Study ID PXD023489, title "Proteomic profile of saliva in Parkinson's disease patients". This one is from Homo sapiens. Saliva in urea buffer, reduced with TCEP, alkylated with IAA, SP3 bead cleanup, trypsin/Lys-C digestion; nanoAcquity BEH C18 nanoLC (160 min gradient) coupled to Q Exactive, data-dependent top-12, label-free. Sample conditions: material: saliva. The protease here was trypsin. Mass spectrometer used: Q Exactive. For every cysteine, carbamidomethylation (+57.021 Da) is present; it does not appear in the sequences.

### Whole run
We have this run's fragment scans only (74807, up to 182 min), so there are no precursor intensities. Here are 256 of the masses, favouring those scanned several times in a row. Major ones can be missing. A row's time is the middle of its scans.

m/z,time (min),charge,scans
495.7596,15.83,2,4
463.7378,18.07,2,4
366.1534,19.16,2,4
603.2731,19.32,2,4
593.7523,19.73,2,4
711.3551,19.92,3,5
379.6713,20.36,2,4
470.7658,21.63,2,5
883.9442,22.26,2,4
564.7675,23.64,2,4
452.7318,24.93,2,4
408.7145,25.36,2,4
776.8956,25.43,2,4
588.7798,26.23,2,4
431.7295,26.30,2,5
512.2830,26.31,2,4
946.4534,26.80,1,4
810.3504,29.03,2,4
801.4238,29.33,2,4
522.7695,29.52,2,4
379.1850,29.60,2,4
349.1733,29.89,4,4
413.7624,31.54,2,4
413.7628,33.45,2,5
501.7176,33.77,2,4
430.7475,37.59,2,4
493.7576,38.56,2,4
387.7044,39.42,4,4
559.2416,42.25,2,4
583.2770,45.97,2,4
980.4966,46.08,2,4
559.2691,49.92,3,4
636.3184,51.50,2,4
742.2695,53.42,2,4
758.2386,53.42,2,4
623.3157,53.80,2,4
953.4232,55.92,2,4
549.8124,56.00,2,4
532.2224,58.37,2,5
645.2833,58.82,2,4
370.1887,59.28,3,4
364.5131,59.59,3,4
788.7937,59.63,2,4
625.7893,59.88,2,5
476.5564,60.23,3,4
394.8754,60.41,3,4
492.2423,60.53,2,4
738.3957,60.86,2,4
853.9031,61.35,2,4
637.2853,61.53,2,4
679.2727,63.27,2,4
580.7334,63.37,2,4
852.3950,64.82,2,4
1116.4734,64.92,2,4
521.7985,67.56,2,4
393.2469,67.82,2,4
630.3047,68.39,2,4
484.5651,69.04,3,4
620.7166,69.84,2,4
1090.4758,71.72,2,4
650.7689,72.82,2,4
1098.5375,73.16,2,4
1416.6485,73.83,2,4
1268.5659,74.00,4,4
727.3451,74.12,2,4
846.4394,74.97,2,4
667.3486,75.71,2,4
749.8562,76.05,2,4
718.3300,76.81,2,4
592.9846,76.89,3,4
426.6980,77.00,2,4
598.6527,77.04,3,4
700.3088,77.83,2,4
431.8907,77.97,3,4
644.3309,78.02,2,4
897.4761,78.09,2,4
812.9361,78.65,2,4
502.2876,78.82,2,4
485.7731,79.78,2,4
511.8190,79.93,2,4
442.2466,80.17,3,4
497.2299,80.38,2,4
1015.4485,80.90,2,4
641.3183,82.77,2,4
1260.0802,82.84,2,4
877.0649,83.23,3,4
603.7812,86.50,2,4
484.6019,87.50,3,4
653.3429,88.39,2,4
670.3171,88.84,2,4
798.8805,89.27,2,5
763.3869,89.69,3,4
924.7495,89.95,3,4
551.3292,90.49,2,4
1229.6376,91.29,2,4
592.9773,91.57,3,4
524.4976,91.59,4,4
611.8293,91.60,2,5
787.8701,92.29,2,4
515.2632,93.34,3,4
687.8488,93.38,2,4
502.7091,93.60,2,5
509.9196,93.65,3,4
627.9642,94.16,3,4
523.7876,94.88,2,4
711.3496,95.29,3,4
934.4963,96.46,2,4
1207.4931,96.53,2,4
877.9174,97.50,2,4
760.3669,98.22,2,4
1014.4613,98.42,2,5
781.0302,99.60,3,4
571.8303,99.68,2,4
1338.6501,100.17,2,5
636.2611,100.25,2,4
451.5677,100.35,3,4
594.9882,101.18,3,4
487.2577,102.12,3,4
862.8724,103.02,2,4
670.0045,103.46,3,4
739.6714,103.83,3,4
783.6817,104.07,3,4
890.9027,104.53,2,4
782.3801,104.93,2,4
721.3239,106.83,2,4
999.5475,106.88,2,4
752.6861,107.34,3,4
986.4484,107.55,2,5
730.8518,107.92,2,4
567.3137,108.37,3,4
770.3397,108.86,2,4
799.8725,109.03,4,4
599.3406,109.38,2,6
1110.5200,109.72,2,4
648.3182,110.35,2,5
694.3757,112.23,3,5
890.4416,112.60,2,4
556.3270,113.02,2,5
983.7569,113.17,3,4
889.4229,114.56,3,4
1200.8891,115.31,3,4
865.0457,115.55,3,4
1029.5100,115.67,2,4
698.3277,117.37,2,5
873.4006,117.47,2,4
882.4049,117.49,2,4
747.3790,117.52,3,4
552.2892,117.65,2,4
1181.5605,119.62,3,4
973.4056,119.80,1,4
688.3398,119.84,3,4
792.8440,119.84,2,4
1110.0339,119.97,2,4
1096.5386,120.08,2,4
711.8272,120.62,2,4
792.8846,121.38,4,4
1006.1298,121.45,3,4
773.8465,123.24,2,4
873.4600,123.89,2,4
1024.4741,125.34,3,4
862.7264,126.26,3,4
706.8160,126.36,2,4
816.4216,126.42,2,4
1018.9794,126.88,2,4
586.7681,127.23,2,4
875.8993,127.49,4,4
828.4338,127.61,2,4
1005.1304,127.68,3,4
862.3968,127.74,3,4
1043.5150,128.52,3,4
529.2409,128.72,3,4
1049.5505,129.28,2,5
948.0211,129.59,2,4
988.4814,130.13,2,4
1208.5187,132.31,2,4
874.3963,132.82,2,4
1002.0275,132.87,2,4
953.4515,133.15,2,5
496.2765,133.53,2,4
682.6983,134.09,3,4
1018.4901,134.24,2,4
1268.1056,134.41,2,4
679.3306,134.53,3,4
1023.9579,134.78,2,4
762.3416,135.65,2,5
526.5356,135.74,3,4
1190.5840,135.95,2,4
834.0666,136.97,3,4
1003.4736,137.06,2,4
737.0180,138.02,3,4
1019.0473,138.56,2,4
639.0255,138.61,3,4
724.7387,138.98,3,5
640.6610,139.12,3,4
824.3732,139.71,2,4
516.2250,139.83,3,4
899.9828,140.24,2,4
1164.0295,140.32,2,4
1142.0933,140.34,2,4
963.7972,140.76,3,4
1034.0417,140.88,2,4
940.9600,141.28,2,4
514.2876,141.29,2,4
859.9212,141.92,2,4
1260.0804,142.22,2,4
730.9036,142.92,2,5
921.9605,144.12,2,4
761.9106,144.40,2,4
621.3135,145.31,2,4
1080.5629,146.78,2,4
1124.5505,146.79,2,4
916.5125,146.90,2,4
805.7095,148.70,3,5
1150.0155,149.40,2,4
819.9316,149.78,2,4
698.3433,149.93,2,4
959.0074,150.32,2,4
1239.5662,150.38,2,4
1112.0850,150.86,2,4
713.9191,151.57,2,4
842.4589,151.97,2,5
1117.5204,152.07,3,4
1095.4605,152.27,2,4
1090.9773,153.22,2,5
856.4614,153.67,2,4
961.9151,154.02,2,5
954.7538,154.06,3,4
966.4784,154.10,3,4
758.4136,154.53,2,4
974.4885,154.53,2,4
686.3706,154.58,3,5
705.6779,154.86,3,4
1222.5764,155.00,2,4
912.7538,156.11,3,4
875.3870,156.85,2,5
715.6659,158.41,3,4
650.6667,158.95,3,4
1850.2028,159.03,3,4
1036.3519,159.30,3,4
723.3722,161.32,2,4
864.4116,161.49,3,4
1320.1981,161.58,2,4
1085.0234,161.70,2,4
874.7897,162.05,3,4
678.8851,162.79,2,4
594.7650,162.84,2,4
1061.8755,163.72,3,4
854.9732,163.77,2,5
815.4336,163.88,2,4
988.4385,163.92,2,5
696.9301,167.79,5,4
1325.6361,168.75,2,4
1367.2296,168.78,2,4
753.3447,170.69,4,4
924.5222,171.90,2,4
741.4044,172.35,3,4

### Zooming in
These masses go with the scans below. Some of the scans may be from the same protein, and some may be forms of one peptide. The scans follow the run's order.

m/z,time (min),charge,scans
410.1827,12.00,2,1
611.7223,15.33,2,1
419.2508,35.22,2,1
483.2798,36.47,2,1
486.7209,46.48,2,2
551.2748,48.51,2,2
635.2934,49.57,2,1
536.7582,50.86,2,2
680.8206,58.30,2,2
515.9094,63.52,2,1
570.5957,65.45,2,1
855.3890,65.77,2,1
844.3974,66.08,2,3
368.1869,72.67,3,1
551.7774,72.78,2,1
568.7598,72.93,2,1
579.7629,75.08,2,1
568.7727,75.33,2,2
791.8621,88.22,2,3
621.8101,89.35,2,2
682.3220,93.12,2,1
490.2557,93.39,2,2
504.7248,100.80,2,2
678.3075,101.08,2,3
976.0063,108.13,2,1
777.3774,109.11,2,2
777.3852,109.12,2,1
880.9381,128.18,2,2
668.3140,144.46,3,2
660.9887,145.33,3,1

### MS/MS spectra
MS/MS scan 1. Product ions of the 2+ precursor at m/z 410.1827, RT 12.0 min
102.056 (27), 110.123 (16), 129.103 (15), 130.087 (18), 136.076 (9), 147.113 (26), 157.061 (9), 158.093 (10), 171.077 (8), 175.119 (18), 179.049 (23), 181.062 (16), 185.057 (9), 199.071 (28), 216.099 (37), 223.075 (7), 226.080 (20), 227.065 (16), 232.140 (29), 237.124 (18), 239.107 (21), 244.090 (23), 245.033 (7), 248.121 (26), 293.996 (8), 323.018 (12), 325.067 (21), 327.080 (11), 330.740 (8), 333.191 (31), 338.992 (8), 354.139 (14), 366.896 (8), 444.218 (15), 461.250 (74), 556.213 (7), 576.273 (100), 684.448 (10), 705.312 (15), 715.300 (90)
What each peak is: immonium E = 102.056; y1-NH3 = 158.093; y1 = 175.119; a2 = 216.099; b2-H2O = 226.080; b2-NH3 = 227.065; y2 = 232.140; b2 = 244.090; y3 = 333.191; y4-NH3 = 444.218; y4 = 461.250; y5 = 576.273; y6 = 705.312
Best hit: NEDQTGR
Est. probability: 99%
Next best: none found

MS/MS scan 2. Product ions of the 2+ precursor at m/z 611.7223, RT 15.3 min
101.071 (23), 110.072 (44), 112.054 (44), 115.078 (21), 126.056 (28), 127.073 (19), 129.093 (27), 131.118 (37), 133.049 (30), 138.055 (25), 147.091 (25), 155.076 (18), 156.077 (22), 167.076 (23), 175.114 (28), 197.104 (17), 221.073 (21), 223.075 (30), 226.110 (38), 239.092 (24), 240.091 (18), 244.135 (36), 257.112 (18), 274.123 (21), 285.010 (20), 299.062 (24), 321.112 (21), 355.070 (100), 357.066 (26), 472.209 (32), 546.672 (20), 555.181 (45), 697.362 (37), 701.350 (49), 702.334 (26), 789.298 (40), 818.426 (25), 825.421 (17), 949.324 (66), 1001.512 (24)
What each peak is: immonium H = 110.072; b2 = 274.123; y3 = 472.209; y8-NH3(2+) = 546.672; y8(2+) = 555.181; y6 = 789.298; y7 = 949.324
Best hit: LCCSDDHCR
Est. probability: 99%
Next best: none found

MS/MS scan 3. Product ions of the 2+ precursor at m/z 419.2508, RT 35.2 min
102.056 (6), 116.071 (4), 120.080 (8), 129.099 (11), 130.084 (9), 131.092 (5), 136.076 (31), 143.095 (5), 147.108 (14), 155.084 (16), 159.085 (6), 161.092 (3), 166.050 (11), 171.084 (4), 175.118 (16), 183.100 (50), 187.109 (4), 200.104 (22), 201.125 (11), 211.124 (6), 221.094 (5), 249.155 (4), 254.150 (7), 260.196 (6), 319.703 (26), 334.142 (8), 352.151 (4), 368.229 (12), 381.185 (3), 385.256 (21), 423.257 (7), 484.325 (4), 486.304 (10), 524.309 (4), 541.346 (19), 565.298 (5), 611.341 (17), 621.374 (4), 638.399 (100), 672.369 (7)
What each peak is: y1 = 175.118; b2 = 200.104; internal-PGV = 254.150; y6(2+) = 319.703; y3-NH3 = 368.229; y3 = 385.256; y4 = 484.325; y5 = 541.346; y6-NH3 = 621.374; y6 = 638.399
Best hit: AQPGVPLR
Est. probability: 99%
Next best: none found

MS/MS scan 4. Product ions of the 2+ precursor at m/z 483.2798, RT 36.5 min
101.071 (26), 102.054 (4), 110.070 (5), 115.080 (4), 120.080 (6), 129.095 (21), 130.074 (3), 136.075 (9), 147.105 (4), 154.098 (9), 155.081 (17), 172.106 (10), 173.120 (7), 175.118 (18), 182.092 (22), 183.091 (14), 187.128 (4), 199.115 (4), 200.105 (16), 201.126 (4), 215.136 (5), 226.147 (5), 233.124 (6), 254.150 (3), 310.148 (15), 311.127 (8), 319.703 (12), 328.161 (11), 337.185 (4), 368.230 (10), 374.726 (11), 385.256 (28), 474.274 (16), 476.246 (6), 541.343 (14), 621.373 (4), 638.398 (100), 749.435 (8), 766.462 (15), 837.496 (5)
Relative to scan 3, this peptide measures about 128.06 Da heavier. Recurring here: scan 3's y1, y3, y5, y6 and y6(2+). Shifted by that mass: that scan's b2 to 328.161 (b3 here).
What each peak is: a1 = 101.071; internal-PG = 155.081; a2 = 172.106; y1 = 175.118; b2-H2O = 182.092; b2 = 200.105; internal-PGV = 254.150; b3-H2O = 310.148; y6(2+) = 319.703; b3 = 328.161; y3-NH3 = 368.230; y3 = 385.256; p-H2O(2+) = 474.274; y5 = 541.343; y6-NH3 = 621.373; y6 = 638.398; y7-NH3 = 749.435; y7 = 766.462; y8 = 837.496
Best hit: QAQPGVPLR
Est. probability: 99%
Next best: none found

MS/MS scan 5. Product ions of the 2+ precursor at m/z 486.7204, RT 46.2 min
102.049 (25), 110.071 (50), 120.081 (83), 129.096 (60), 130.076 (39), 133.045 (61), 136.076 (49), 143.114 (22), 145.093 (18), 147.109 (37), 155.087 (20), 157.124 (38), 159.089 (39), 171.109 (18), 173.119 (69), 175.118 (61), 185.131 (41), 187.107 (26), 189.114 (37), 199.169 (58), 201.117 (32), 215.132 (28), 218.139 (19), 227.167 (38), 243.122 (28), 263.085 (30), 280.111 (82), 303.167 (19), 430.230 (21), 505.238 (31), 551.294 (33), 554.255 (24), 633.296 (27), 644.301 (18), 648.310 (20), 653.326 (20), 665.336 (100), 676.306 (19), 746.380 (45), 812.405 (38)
What each peak is: immonium F = 120.081; a1 = 133.045; immonium Y = 136.076; y1 = 175.118; a2 = 280.111; y4 = 551.294; y5-NH3 = 648.310; y5 = 665.336; y6 = 812.405
Best hit: CFNYNVR
Est. probability: 98%
Next best: none found

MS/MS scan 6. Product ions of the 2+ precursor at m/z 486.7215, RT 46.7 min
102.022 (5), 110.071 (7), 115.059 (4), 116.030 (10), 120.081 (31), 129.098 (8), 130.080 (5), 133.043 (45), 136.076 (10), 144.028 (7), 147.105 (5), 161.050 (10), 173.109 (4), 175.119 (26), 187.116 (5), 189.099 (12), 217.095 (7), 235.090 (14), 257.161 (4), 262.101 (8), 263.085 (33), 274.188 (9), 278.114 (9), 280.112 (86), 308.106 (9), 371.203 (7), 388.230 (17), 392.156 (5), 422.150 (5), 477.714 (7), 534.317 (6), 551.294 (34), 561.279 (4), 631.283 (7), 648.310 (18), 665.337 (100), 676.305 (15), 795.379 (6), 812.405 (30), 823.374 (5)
The same precursor as scan 5. Recurring here: that scan's y1, y4, y5 and y6.
What each peak is: immonium F = 120.081; a1 = 133.043; immonium Y = 136.076; y1 = 175.119; y2-NH3 = 257.161; y2 = 274.188; internal-NY = 278.114; a2 = 280.112; b2 = 308.106; y3-NH3 = 371.203; y3 = 388.230; internal-NYN = 392.156; b3 = 422.150; p-H2O(2+) = 477.714; y4 = 551.294; y5-NH3 = 648.310; y5 = 665.337; y6-NH3 = 795.379; y6 = 812.405
Best hit: CFNYNVR
Est. probability: 99%
Next best: none found

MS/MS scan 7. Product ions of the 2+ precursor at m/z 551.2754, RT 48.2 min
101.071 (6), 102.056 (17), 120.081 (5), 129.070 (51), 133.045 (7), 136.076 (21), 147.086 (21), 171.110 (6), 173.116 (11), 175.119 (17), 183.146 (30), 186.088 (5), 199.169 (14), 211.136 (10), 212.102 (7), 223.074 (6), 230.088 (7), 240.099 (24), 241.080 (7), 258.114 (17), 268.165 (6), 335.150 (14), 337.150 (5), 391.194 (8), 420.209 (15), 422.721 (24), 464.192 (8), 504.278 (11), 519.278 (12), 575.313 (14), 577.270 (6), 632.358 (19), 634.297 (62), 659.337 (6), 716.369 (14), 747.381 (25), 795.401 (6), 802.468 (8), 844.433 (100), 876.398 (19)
What each peak is: immonium Q = 101.071; a1 = 102.056; immonium C(cam) = 133.045; y1 = 175.119; b2-H2O = 240.099; b2-NH3 = 241.080; internal-PLG = 268.165; y2 = 335.150; b3-H2O = 337.150; y7(2+) = 422.721; y3 = 464.192; y5 = 634.297; y6 = 747.381; y7 = 844.433
Best hit: EQPLGLECR
Est. probability: 90%
Next best: none found

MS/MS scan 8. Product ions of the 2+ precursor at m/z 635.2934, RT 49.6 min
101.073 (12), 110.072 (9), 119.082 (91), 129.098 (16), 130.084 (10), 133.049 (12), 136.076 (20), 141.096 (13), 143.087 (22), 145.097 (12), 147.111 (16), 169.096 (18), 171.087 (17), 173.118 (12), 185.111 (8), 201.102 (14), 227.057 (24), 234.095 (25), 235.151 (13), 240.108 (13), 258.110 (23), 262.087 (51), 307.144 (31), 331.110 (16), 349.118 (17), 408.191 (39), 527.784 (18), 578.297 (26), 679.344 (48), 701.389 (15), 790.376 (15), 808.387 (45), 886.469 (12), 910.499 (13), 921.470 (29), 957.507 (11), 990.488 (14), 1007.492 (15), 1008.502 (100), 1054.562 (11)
What each peak is: y1-NH3 = 130.084; y1 = 147.111; b2 = 262.087; y2 = 307.144; b3-H2O = 331.110; b3 = 349.118; y3 = 408.191; y5 = 578.297; y6 = 679.344; y7-H2O = 790.376; y7 = 808.387; y8 = 921.470; y9-H2O = 990.488; y9 = 1008.502
Best hit: TCSLETGLTCK
Est. probability: 99%
Next best: none found

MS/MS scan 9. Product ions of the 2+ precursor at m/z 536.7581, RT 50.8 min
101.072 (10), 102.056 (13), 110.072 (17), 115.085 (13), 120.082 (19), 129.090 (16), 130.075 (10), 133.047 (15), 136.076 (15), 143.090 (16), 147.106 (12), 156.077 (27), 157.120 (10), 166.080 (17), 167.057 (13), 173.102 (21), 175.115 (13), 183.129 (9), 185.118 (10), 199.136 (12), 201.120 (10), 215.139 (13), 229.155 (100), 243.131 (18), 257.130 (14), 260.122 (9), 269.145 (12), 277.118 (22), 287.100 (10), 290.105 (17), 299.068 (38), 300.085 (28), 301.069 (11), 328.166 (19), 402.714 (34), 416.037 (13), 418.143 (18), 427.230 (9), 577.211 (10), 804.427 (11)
What each peak is: immonium Q = 101.072; immonium E = 102.056; a2 = 115.085; y2 = 229.155; b5 = 328.166; b6 = 427.230
Best hit: AAGGAVCEQPL
Est. probability: 75%
Next best: none found

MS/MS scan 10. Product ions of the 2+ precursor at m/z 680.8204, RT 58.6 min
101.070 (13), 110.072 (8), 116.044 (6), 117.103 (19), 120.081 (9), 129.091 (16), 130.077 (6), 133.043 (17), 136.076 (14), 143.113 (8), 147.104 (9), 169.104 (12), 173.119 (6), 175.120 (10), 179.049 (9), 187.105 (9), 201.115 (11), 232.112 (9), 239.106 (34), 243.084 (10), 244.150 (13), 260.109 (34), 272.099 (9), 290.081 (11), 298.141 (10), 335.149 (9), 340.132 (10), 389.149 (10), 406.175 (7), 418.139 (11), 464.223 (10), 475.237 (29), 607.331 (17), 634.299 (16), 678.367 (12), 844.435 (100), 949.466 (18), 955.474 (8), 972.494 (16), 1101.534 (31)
Against scan 7, the neutral mass is about 259.09 Da heavier. Recurring here: that scan's y1, y2, y5 and y7.
What each peak is: immonium Q = 101.070; immonium C(cam) = 133.043; y1 = 175.120; a2 = 232.112; b2 = 260.109; y2 = 335.149; b3 = 389.149; internal-CEQ = 418.139; y5 = 634.299; y7 = 844.435; y8-NH3 = 955.474; y8 = 972.494; y9 = 1101.534
Best hit: VCEQPLGLECR
Est. probability: 99%
Next best: none found

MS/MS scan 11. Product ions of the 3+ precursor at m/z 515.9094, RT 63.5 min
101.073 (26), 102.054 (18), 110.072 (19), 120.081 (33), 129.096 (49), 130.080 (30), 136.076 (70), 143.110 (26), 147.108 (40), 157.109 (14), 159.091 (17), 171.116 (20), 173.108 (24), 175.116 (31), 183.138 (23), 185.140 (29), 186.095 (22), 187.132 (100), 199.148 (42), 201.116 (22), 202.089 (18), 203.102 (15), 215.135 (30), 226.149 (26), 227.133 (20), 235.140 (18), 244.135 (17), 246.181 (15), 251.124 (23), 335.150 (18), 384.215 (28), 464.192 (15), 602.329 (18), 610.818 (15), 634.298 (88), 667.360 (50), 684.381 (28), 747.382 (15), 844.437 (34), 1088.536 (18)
Relative to scan 10, the neutral mass is about 185.08 Da heavier. The peaks in common include scan 10's y2, y5 and y7.
What each peak is: immonium E = 102.054; y1-H2O = 157.109; y2 = 335.150; y3 = 464.192; y5 = 634.298; y6 = 747.382; y7 = 844.437
Best hit: GGAVCEQPLGLECR
Est. probability: 90%
Next best: none found

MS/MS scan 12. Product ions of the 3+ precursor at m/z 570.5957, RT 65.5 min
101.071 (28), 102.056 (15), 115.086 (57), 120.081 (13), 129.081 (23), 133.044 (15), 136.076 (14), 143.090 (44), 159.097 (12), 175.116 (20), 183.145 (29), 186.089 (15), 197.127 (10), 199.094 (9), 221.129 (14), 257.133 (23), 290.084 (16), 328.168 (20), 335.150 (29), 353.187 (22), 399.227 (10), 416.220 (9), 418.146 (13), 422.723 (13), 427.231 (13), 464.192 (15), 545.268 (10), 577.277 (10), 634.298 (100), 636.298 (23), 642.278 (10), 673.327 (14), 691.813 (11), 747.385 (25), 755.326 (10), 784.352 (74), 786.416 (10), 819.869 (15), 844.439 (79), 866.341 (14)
Against scan 11, this peptide measures about 164.06 Da heavier. The peaks in common include scan 11's y2, y3, y5, y6 and y7.
What each peak is: immonium Q = 101.071; immonium E = 102.056; a2 = 115.086; immonium C(cam) = 133.044; y1 = 175.116; internal-AGG = 186.089; y2 = 335.150; y7(2+) = 422.723; b6 = 427.231; y3 = 464.192; y4 = 577.277; y5 = 634.298; y10(2+) = 642.278; y11(2+) = 691.813; y6 = 747.385; y14(2+) = 784.352; y15(2+) = 819.869; y7 = 844.439; b9 = 866.341
Best hit: AAGGAVCEQPLGLECR and a sodium ion in place of a proton (+21.982 Da), position not fixed by the fragments
Est. probability: 90%
Next best: none found

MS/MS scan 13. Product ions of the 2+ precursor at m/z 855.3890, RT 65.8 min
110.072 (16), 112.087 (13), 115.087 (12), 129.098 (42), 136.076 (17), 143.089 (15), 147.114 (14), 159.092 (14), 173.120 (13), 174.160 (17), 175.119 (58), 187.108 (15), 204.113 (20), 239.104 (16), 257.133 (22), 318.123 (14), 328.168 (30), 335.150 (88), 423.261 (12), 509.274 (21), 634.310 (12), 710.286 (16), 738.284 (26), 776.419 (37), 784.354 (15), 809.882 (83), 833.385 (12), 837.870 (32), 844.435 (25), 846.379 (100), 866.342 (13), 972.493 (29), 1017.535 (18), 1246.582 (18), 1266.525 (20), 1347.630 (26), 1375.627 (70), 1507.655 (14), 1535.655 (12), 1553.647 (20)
What each peak is: immonium R-NH3 = 112.087; a2 = 115.087; y1 = 175.119; y2-NH3 = 318.123; y2 = 335.150; a8 = 710.286; b8 = 738.284; y14(2+) = 784.354; y7 = 844.435; p-H2O(2+) = 846.379; b9 = 866.342; y8 = 972.493; b13 = 1246.582; y10-NH3 = 1266.525; a14 = 1347.630; b14 = 1375.627; a15 = 1507.655; b15 = 1535.655
Best hit: AAGGAVCEQPLGLECR with a sodium ion in place of a proton (+21.982 Da); the site is not settled
Est. probability: 40%
Next best: none found

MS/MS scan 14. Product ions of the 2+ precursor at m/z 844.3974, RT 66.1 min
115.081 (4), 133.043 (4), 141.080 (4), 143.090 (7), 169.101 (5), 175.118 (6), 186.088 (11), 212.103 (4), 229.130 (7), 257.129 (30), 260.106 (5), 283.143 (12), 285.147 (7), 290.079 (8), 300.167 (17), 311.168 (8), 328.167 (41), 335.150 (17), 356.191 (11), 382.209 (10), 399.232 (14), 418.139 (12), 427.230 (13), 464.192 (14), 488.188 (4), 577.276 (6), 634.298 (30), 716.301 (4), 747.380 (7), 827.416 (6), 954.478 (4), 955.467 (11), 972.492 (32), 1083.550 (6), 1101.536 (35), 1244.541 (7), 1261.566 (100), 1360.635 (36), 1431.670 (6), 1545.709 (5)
Relative to scan 12, this peptide measures about 21.99 Da lighter. Shared peaks include scan 12's b6, y1, y2, y3, y4, y5 and y6.
What each peak is: immonium C(cam) = 133.043; y1 = 175.118; internal-AGG = 186.088; internal-VC = 260.106; internal-CE = 290.079; y2 = 335.150; a6 = 399.232; internal-CEQ = 418.139; b6 = 427.230; y3 = 464.192; y4 = 577.276; y5 = 634.298; b8 = 716.301; y6 = 747.380; y8-H2O = 954.478; y8-NH3 = 955.467; y8 = 972.492; y9 = 1101.536; y10-NH3 = 1244.541; y10 = 1261.566; y11 = 1360.635; y12 = 1431.670; y14 = 1545.709
Best hit: AAGGAVCEQPLGLECR
Est. probability: 99%
Next best: none found

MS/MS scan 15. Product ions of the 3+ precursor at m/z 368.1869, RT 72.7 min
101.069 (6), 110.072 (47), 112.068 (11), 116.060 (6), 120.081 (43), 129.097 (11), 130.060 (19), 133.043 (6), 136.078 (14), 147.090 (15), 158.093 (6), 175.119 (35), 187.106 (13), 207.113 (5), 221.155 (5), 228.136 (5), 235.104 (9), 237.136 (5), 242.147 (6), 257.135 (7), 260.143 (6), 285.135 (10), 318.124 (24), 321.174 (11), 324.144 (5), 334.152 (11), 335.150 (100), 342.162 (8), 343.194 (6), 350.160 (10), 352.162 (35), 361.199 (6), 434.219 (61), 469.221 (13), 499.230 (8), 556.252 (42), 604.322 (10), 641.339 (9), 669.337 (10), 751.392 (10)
What each peak is: immonium H = 110.072; immonium F = 120.081; immonium C(cam) = 133.043; y1-NH3 = 158.093; y1 = 175.119; a2 = 187.106; internal-VH = 237.136; internal-HF = 285.135; y2-NH3 = 318.124; b3-H2O = 334.152; y2 = 335.150; b3 = 352.162; y3 = 434.219; b4 = 499.230; b5 = 556.252; y5 = 604.322; a6 = 641.339; b6 = 669.337; y6 = 751.392
Best hit: DVHFGLVCR
Est. probability: 99%
Next best: none found

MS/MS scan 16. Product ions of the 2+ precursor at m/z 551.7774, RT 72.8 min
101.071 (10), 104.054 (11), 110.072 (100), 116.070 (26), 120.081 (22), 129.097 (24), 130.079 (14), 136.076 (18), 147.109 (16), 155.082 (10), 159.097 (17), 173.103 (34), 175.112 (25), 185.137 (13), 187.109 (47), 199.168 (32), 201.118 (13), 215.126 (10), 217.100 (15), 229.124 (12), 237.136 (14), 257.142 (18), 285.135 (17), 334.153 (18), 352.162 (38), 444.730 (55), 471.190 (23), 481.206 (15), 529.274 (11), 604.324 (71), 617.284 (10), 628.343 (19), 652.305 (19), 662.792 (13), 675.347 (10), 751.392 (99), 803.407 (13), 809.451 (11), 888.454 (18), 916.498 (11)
The same neutral mass as scan 15, in a different charge state and at about the same time. Recurring here: that scan's b3, y5 and y6.
What each peak is: immonium H = 110.072; immonium F = 120.081; a2 = 187.109; internal-VH = 237.136; internal-HF-CO = 257.142; internal-HF = 285.135; b3-H2O = 334.153; b3 = 352.162; y7(2+) = 444.730; y5 = 604.324; y6 = 751.392; y7 = 888.454
Best hit: DVHFGLVCR
Est. probability: 60%
Next best: none found

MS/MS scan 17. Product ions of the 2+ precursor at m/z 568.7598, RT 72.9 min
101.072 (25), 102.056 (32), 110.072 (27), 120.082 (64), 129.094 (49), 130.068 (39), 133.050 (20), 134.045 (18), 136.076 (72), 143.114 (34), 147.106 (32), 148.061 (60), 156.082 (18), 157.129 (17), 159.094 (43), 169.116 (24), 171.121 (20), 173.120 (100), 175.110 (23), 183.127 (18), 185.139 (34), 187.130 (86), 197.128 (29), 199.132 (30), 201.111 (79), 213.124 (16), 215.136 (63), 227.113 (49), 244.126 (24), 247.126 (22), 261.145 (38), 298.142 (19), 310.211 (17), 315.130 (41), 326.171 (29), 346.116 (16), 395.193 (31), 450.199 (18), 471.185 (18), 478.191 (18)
What each peak is: immonium E = 102.056; y1 = 134.045; immonium Y = 136.076; y2 = 247.126; b3 = 315.130; a4 = 450.199; b4 = 478.191
Best hit: AENYPEVSID
Est. probability: 55%
Next best: none found

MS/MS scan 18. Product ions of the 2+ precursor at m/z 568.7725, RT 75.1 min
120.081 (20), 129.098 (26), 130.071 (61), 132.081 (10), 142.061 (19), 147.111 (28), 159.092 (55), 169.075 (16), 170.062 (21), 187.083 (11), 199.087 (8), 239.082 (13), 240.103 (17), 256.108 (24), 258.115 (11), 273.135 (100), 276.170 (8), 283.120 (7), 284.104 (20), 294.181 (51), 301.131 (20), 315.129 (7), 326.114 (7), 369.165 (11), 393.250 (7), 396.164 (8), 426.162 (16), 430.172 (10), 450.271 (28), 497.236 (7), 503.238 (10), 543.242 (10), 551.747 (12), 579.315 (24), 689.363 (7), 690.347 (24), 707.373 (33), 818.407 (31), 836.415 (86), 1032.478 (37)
What each peak is: immonium F = 120.081; y1 = 147.111; immonium W = 159.092; a2 = 273.135; y2-H2O = 276.170; b2-H2O = 283.120; b2-NH3 = 284.104; y2 = 294.181; b2 = 301.131; internal-QEG = 315.129; y3 = 393.250; b3 = 430.172; y4 = 450.271; y8-NH3(2+) = 503.238; y5 = 579.315; y6-H2O = 689.363; y6-NH3 = 690.347; y6 = 707.373; y7-H2O = 818.407; y7 = 836.415
Best hit: NWEQEGVFK
Est. probability: 99%
Next best: none found

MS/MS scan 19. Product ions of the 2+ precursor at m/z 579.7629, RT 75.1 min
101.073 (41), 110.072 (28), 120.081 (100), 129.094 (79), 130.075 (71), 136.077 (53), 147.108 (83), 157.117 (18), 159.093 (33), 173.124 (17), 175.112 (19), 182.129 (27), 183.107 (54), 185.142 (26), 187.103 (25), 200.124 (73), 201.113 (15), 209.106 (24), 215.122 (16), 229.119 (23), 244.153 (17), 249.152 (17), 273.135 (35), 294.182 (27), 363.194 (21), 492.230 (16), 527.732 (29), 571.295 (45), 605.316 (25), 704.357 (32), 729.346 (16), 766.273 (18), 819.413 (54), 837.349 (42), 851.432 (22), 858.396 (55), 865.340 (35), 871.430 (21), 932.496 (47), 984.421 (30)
What each peak is: immonium F = 120.081; immonium W = 159.093; a2 = 273.135; y2 = 294.182; y6 = 729.346; b6 = 766.273; a7 = 837.349; y7 = 858.396; b7 = 865.340
Best hit: NWEQEGVFK + a sodium ion in place of a proton (+21.982 Da) (site open)
Est. probability: 40%
Next best: none found

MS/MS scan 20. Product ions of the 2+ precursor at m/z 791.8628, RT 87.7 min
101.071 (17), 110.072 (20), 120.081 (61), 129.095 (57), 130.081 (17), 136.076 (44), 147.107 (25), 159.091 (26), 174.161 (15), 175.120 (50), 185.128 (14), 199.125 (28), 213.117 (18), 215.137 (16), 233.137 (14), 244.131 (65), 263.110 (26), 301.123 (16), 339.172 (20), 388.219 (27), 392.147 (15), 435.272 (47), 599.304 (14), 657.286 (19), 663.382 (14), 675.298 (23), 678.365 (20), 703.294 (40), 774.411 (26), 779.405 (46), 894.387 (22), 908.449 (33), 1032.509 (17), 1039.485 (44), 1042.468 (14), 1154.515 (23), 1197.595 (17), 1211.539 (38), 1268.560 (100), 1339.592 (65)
What each peak is: immonium F = 120.081; y1 = 175.120; b3 = 244.131; y5 = 678.365; y6 = 779.405; y7 = 908.449; y8 = 1039.485; y9 = 1154.515; y10 = 1211.539; y11 = 1268.560; y12 = 1339.592
Best hit: SGVAGGDMETFENIR
Est. probability: 99%
Next best: none found

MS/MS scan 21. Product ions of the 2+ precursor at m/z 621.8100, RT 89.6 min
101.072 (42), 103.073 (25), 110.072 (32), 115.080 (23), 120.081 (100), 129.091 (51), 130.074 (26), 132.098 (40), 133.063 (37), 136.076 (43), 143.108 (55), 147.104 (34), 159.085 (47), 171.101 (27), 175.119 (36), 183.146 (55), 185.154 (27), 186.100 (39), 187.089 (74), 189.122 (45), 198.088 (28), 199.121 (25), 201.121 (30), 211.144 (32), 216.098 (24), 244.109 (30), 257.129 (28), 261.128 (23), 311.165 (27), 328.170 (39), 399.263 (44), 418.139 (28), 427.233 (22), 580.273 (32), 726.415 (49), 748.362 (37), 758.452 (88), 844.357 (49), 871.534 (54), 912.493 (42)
What each peak is: immonium Q = 101.072; y2 = 189.122; b4 = 257.129; y4 = 399.263; b6 = 427.233; b9 = 844.357
Best hit: AAGGAVCEQPLGL
Est. probability: 80%
Next best: none found

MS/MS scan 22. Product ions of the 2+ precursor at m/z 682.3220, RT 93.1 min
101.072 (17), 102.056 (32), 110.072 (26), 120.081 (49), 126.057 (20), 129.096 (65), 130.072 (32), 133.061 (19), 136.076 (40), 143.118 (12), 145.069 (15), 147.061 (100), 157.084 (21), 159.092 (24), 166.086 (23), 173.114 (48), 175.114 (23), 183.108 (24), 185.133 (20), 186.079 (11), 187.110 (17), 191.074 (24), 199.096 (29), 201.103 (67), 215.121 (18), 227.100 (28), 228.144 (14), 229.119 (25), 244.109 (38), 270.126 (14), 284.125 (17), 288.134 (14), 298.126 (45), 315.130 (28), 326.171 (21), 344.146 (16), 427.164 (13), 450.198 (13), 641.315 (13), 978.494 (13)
What each peak is: immonium Q = 101.072; immonium E = 102.056; immonium Y = 136.076; y2-NH3 = 229.119; b3 = 315.130; y3-NH3 = 344.146
Best hit: AENYPEVSIDQV
Est. probability: 40%
Next best: none found

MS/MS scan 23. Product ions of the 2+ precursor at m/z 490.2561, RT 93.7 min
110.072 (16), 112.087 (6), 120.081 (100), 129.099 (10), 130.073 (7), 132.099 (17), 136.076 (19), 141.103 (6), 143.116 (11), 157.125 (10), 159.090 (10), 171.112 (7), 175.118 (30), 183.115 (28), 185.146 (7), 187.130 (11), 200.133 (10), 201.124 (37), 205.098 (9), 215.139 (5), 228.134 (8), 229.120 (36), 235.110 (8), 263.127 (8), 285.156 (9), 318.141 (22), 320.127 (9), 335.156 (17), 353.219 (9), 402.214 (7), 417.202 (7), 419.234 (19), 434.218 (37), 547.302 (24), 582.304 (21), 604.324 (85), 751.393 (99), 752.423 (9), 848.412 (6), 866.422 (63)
What each peak is: immonium R-NH3 = 112.087; immonium F = 120.081; internal-GL = 171.112; y1 = 175.118; a2 = 201.124; internal-FG = 205.098; b2 = 229.120; internal-DFG = 320.127; y3 = 434.218; y4 = 547.302; y5 = 604.324; y6 = 751.393; y7-H2O = 848.412; y7 = 866.422
Best hit: LDFGLVCR
Est. probability: 99%
Next best: none found

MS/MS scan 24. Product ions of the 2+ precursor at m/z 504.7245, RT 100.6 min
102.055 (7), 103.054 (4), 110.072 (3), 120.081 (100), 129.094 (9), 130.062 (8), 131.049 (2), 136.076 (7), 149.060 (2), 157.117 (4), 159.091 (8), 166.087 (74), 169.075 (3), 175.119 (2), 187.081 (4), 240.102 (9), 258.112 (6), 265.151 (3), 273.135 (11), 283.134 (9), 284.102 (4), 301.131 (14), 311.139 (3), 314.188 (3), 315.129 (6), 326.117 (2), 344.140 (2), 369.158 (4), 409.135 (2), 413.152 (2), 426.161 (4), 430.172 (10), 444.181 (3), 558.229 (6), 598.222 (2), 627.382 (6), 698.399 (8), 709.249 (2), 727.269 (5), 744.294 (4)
Against scan 18, this peptide measures about 128.10 Da lighter. Recurring here: scan 18's b2 and b3. Moved by the same mass: that scan's y2 to 166.087 (y1 here), y3 to 265.151 (y2 here).
What each peak is: immonium E = 102.055; immonium F = 120.081; immonium W = 159.091; y1 = 166.087; y2 = 265.151; a2 = 273.135; b2-NH3 = 284.102; b2 = 301.131; internal-QEG = 315.129; b3-NH3 = 413.152; b3 = 430.172; b4 = 558.229; b6-NH3 = 727.269; b6 = 744.294
Best hit: NWEQEGVF
Est. probability: 98%
Next best: none found

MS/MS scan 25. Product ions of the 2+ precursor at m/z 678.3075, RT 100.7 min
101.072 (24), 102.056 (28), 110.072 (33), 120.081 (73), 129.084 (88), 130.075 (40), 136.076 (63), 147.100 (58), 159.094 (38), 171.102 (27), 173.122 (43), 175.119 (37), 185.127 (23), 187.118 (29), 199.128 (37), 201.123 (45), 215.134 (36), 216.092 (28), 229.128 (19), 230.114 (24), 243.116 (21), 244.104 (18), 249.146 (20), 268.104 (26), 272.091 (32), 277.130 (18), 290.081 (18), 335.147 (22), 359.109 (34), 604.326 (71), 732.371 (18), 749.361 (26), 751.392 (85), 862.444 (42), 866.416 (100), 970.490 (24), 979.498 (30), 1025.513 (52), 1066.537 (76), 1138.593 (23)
Against scan 23, the neutral mass is about 376.10 Da heavier. The peaks in common include scan 23's y1, y5, y6 and y7.
What each peak is: a1 = 102.056; immonium F = 120.081; y1 = 175.119; b2 = 290.081; y2 = 335.147; y5 = 604.326; y6 = 751.392; y7 = 866.416; y8 = 979.498; y9 = 1066.537
Best hit: ECSLDFGLVCR
Est. probability: 99%
Next best: none found

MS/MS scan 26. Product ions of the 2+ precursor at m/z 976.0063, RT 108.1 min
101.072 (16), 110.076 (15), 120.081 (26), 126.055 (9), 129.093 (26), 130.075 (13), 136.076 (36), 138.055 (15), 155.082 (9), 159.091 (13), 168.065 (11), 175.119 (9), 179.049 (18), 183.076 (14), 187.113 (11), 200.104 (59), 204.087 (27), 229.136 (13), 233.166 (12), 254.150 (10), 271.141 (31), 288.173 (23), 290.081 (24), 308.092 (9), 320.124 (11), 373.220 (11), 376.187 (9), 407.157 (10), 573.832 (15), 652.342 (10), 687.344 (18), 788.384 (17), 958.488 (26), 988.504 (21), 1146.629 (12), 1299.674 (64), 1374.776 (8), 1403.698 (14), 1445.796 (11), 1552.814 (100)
What each peak is: immonium Q = 101.072; internal-PG = 155.082; y1 = 179.049; b2-NH3 = 183.076; b2 = 200.104; internal-PGV = 254.150; b3 = 271.141; y2-H2O = 290.081; y2 = 308.092; y3 = 407.157; b7 = 652.342; y11 = 1299.674; b14 = 1445.796; y14 = 1552.814
Best hit: AQAQPGVPLRELGQVVEC
Est. probability: 90%
Next best: none found

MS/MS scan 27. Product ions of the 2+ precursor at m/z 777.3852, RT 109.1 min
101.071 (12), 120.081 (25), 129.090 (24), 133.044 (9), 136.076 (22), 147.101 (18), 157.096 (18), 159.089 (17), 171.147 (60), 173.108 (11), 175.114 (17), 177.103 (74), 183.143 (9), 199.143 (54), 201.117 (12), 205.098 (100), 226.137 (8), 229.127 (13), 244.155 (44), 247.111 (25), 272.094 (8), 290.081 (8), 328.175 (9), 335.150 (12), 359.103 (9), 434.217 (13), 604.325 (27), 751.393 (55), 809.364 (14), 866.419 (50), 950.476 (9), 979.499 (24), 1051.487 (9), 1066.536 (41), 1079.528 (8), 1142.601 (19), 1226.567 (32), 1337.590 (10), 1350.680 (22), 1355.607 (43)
Compared with scan 25, this peptide measures about 198.16 Da heavier. Shared peaks include that scan's y2, y5, y6, y7, y8 and y9.
What each peak is: immonium F = 120.081; immonium C(cam) = 133.044; a2 = 171.147; internal-FG-CO = 177.103; b2 = 199.143; internal-FG = 205.098; internal-EC = 290.081; y2 = 335.150; y3 = 434.217; y5 = 604.325; y6 = 751.393; y7 = 866.419; y8 = 979.499; y9 = 1066.536; y10 = 1226.567; y11-H2O = 1337.590; y11 = 1355.607
Best hit: VVECSLDFGLVCR
Est. probability: 90%
Next best: none found

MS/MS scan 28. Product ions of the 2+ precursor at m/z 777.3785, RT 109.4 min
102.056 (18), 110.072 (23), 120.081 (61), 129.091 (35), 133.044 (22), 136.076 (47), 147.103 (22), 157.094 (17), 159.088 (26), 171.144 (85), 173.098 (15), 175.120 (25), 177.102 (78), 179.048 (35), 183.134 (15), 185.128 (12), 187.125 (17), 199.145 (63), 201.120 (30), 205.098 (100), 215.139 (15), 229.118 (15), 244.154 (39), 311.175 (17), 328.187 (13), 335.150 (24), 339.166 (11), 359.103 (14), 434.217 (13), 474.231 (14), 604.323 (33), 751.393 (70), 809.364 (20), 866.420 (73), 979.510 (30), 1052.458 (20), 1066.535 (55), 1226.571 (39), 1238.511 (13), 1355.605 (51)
The same precursor as scan 27 and at about the same time. Recurring here: that scan's y3, y5, y6, y7, y8, y9, y10 and y11.
What each peak is: immonium E = 102.056; immonium F = 120.081; immonium C(cam) = 133.044; y1 = 175.120; internal-FG-CO = 177.102; b2 = 199.145; internal-FG = 205.098; internal-VE = 229.118; b3 = 328.187; y2 = 335.150; y3 = 434.217; y5 = 604.323; y6 = 751.393; y7 = 866.420; y8 = 979.510; y9 = 1066.535; y10 = 1226.571; y11 = 1355.605
Best hit: VVECSLDFGLVCR
Est. probability: 99%
Next best: none found

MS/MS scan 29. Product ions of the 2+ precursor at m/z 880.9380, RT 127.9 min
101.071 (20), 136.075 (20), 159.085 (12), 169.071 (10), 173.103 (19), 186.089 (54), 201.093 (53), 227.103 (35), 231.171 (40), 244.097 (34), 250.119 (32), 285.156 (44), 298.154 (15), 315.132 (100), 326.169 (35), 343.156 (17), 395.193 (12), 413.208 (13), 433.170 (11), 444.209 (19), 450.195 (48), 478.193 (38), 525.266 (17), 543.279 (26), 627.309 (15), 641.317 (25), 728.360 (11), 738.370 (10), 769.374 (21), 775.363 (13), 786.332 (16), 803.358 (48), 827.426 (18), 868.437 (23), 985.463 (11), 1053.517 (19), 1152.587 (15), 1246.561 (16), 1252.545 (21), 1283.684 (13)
What each peak is: immonium Q = 101.071; immonium Y = 136.075; y2 = 231.171; internal-QVG = 285.156; b3 = 315.132; internal-PEV = 326.169; internal-SIDQ = 444.209; a4 = 450.195; b4 = 478.193; internal-PEVSID = 641.317; a7 = 775.363; b7-NH3 = 786.332; b7 = 803.358; b9-H2O = 985.463; b11 = 1246.561; y12 = 1283.684
Best hit: AENYPEVSIDQVGQVL
Est. probability: 90%
Next best: none found

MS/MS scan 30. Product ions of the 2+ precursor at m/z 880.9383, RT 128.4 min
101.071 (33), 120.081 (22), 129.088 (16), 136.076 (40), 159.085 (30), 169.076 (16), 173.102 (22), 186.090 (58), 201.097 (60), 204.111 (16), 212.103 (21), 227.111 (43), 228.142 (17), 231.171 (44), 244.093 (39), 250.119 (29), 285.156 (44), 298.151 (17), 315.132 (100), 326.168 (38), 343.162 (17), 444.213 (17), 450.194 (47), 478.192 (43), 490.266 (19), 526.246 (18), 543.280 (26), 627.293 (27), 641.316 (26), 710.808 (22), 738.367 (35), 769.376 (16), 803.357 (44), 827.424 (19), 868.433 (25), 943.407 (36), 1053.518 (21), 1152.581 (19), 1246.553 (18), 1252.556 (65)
Same precursor as scan 29. Shared peaks include scan 29's b3, b4, b7, b11 and y2.
What each peak is: immonium Q = 101.071; immonium Y = 136.076; y2 = 231.171; internal-QVG = 285.156; b3 = 315.132; internal-DQV = 343.162; b4 = 478.192; internal-PEVSID = 641.316; b7 = 803.357; b11 = 1246.553
Best hit: AENYPEVSIDQVGQVL
Est. probability: 85%
Next best: none found

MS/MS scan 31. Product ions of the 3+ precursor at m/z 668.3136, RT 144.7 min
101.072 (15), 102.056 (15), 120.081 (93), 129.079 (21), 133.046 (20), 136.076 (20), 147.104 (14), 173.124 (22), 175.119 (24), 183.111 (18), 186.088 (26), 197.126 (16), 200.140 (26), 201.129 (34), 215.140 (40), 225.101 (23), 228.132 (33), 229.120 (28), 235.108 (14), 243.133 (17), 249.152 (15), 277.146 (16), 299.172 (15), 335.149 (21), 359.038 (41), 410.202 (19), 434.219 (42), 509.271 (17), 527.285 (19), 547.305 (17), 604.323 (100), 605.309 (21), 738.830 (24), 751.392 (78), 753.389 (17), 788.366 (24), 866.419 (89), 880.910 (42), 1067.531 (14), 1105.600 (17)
Against scan 27, the neutral mass is about 449.16 Da heavier. Shared peaks include that scan's y2, y3, y5, y6 and y7.
What each peak is: immonium Q = 101.072; a1 = 102.056; immonium F = 120.081; y1 = 175.119; internal-GQ = 186.088; internal-QV-CO = 200.140; a2 = 215.140; internal-QV = 228.132; internal-LD = 229.120; b2 = 243.133; internal-LGQ = 299.172; y2 = 335.149; b4-H2O = 410.202; y3 = 434.219; b5-H2O = 509.271; b5 = 527.285; y4 = 547.305; y5 = 604.323; y12(2+) = 738.830; y6 = 751.392; y13(2+) = 788.366; y7 = 866.419; y15(2+) = 880.910
Best hit: ELGQVVECSLDFGLVCR plus a sodium ion in place of a proton (+21.982 Da), site not determined
Est. probability: 90%
Next best: none found

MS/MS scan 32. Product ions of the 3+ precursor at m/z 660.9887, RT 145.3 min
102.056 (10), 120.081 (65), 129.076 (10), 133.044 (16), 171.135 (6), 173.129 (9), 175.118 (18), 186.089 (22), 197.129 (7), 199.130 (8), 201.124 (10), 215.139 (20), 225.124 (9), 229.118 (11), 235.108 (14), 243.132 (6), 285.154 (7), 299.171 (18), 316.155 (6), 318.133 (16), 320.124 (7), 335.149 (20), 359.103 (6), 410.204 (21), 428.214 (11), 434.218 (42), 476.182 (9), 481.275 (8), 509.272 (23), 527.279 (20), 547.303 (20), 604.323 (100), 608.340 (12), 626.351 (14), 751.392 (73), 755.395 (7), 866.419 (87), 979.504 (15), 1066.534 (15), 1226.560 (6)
Relative to scan 31, the neutral mass is about 21.97 Da lighter. Recurring here: that scan's b5, y1, y2, y3, y4, y5, y6 and y7.
What each peak is: a1 = 102.056; immonium F = 120.081; immonium C(cam) = 133.044; internal-SL-CO = 173.129; y1 = 175.118; internal-GQ = 186.089; internal-SL = 201.124; a2 = 215.139; b2-H2O = 225.124; internal-VE = 229.118; b2 = 243.132; internal-GQV = 285.154; internal-LGQ = 299.171; internal-DFG = 320.124; y2 = 335.149; b4-H2O = 410.204; b4 = 428.214; y3 = 434.218; internal-VECS = 476.182; b5-H2O = 509.272; b5 = 527.279; y4 = 547.303; y5 = 604.323; b6-H2O = 608.340; b6 = 626.351; y6 = 751.392; b7 = 755.395; y7 = 866.419; y8 = 979.504; y9 = 1066.534; y10 = 1226.560
Best hit: ELGQVVECSLDFGLVCR
Est. probability: 99%
Next best: none found

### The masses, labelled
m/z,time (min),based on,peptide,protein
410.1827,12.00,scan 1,NEDQTGR,MUC5B
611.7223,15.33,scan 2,LCCSDDHCR,MUC5B
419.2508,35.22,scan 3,AQPGVPLR,MUC5B
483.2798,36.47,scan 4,QAQPGVPLR,MUC5B
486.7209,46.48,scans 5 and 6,CFNYNVR,MUC5B
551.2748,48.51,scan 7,EQPLGLECR,MUC5B
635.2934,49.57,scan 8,TCSLETGLTCK,MUC5B
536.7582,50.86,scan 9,AAGGAVCEQPL (uncertain),"MUC5B, if the peptide is right"
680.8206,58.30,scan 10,VCEQPLGLECR,MUC5B
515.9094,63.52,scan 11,GGAVCEQPLGLECR,MUC5B
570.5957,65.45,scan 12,"AAGGAVCEQPLGLECR plus a sodium ion in place of a proton (+21.982 Da), site not determined",MUC5B
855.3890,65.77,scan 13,AAGGAVCEQPLGLECR + a sodium ion in place of a proton (+21.982 Da) (site open) (only a guess),"MUC5B, if the peptide is right"
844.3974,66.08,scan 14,AAGGAVCEQPLGLECR,MUC5B
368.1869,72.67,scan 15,DVHFGLVCR,MUC5B
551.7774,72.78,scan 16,DVHFGLVCR (uncertain),"MUC5B, if the peptide is right"
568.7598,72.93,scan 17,AENYPEVSID (uncertain),"MUC5B, if the peptide is right"
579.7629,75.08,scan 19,NWEQEGVFK with a sodium ion in place of a proton (+21.982 Da); the site is not settled (only a guess),"MUC5B, if the peptide is right"
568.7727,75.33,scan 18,NWEQEGVFK,MUC5B
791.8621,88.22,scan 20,SGVAGGDMETFENIR,MUC5B
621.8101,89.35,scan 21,AAGGAVCEQPLGL (uncertain),"MUC5B, if the peptide is right"
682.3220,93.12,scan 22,AENYPEVSIDQV (only a guess),"MUC5B, if the peptide is right"
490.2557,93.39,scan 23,LDFGLVCR,MUC5B
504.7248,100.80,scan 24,NWEQEGVF,MUC5B
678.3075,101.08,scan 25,ECSLDFGLVCR,MUC5B
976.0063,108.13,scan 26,AQAQPGVPLRELGQVVEC,MUC5B
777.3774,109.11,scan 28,VVECSLDFGLVCR,MUC5B
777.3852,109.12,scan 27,VVECSLDFGLVCR,MUC5B
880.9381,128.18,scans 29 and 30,AENYPEVSIDQVGQVL,MUC5B
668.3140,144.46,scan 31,ELGQVVECSLDFGLVCR + a sodium ion in place of a proton (+21.982 Da) (site open),MUC5B
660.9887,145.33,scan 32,ELGQVVECSLDFGLVCR,MUC5B

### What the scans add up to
- Scans 1, 2, 3, 4, 5, 6, 7, 8, 10, 11, 12, 14, 15, 18, 20, 23, 24, 25, 26, 27, 28, 29, 30, 31 and 32: 20 peptides of Mucin-5B (MUC5B, Q9HC84). These scans cover residues 1569-1586, 1596-1604, 1801-1815, 1832-1865, 1869-1875 and 2346-2388 of its 5762 residues. Scans 9, 13, 16, 17, 19, 21 and 22 may belong here too.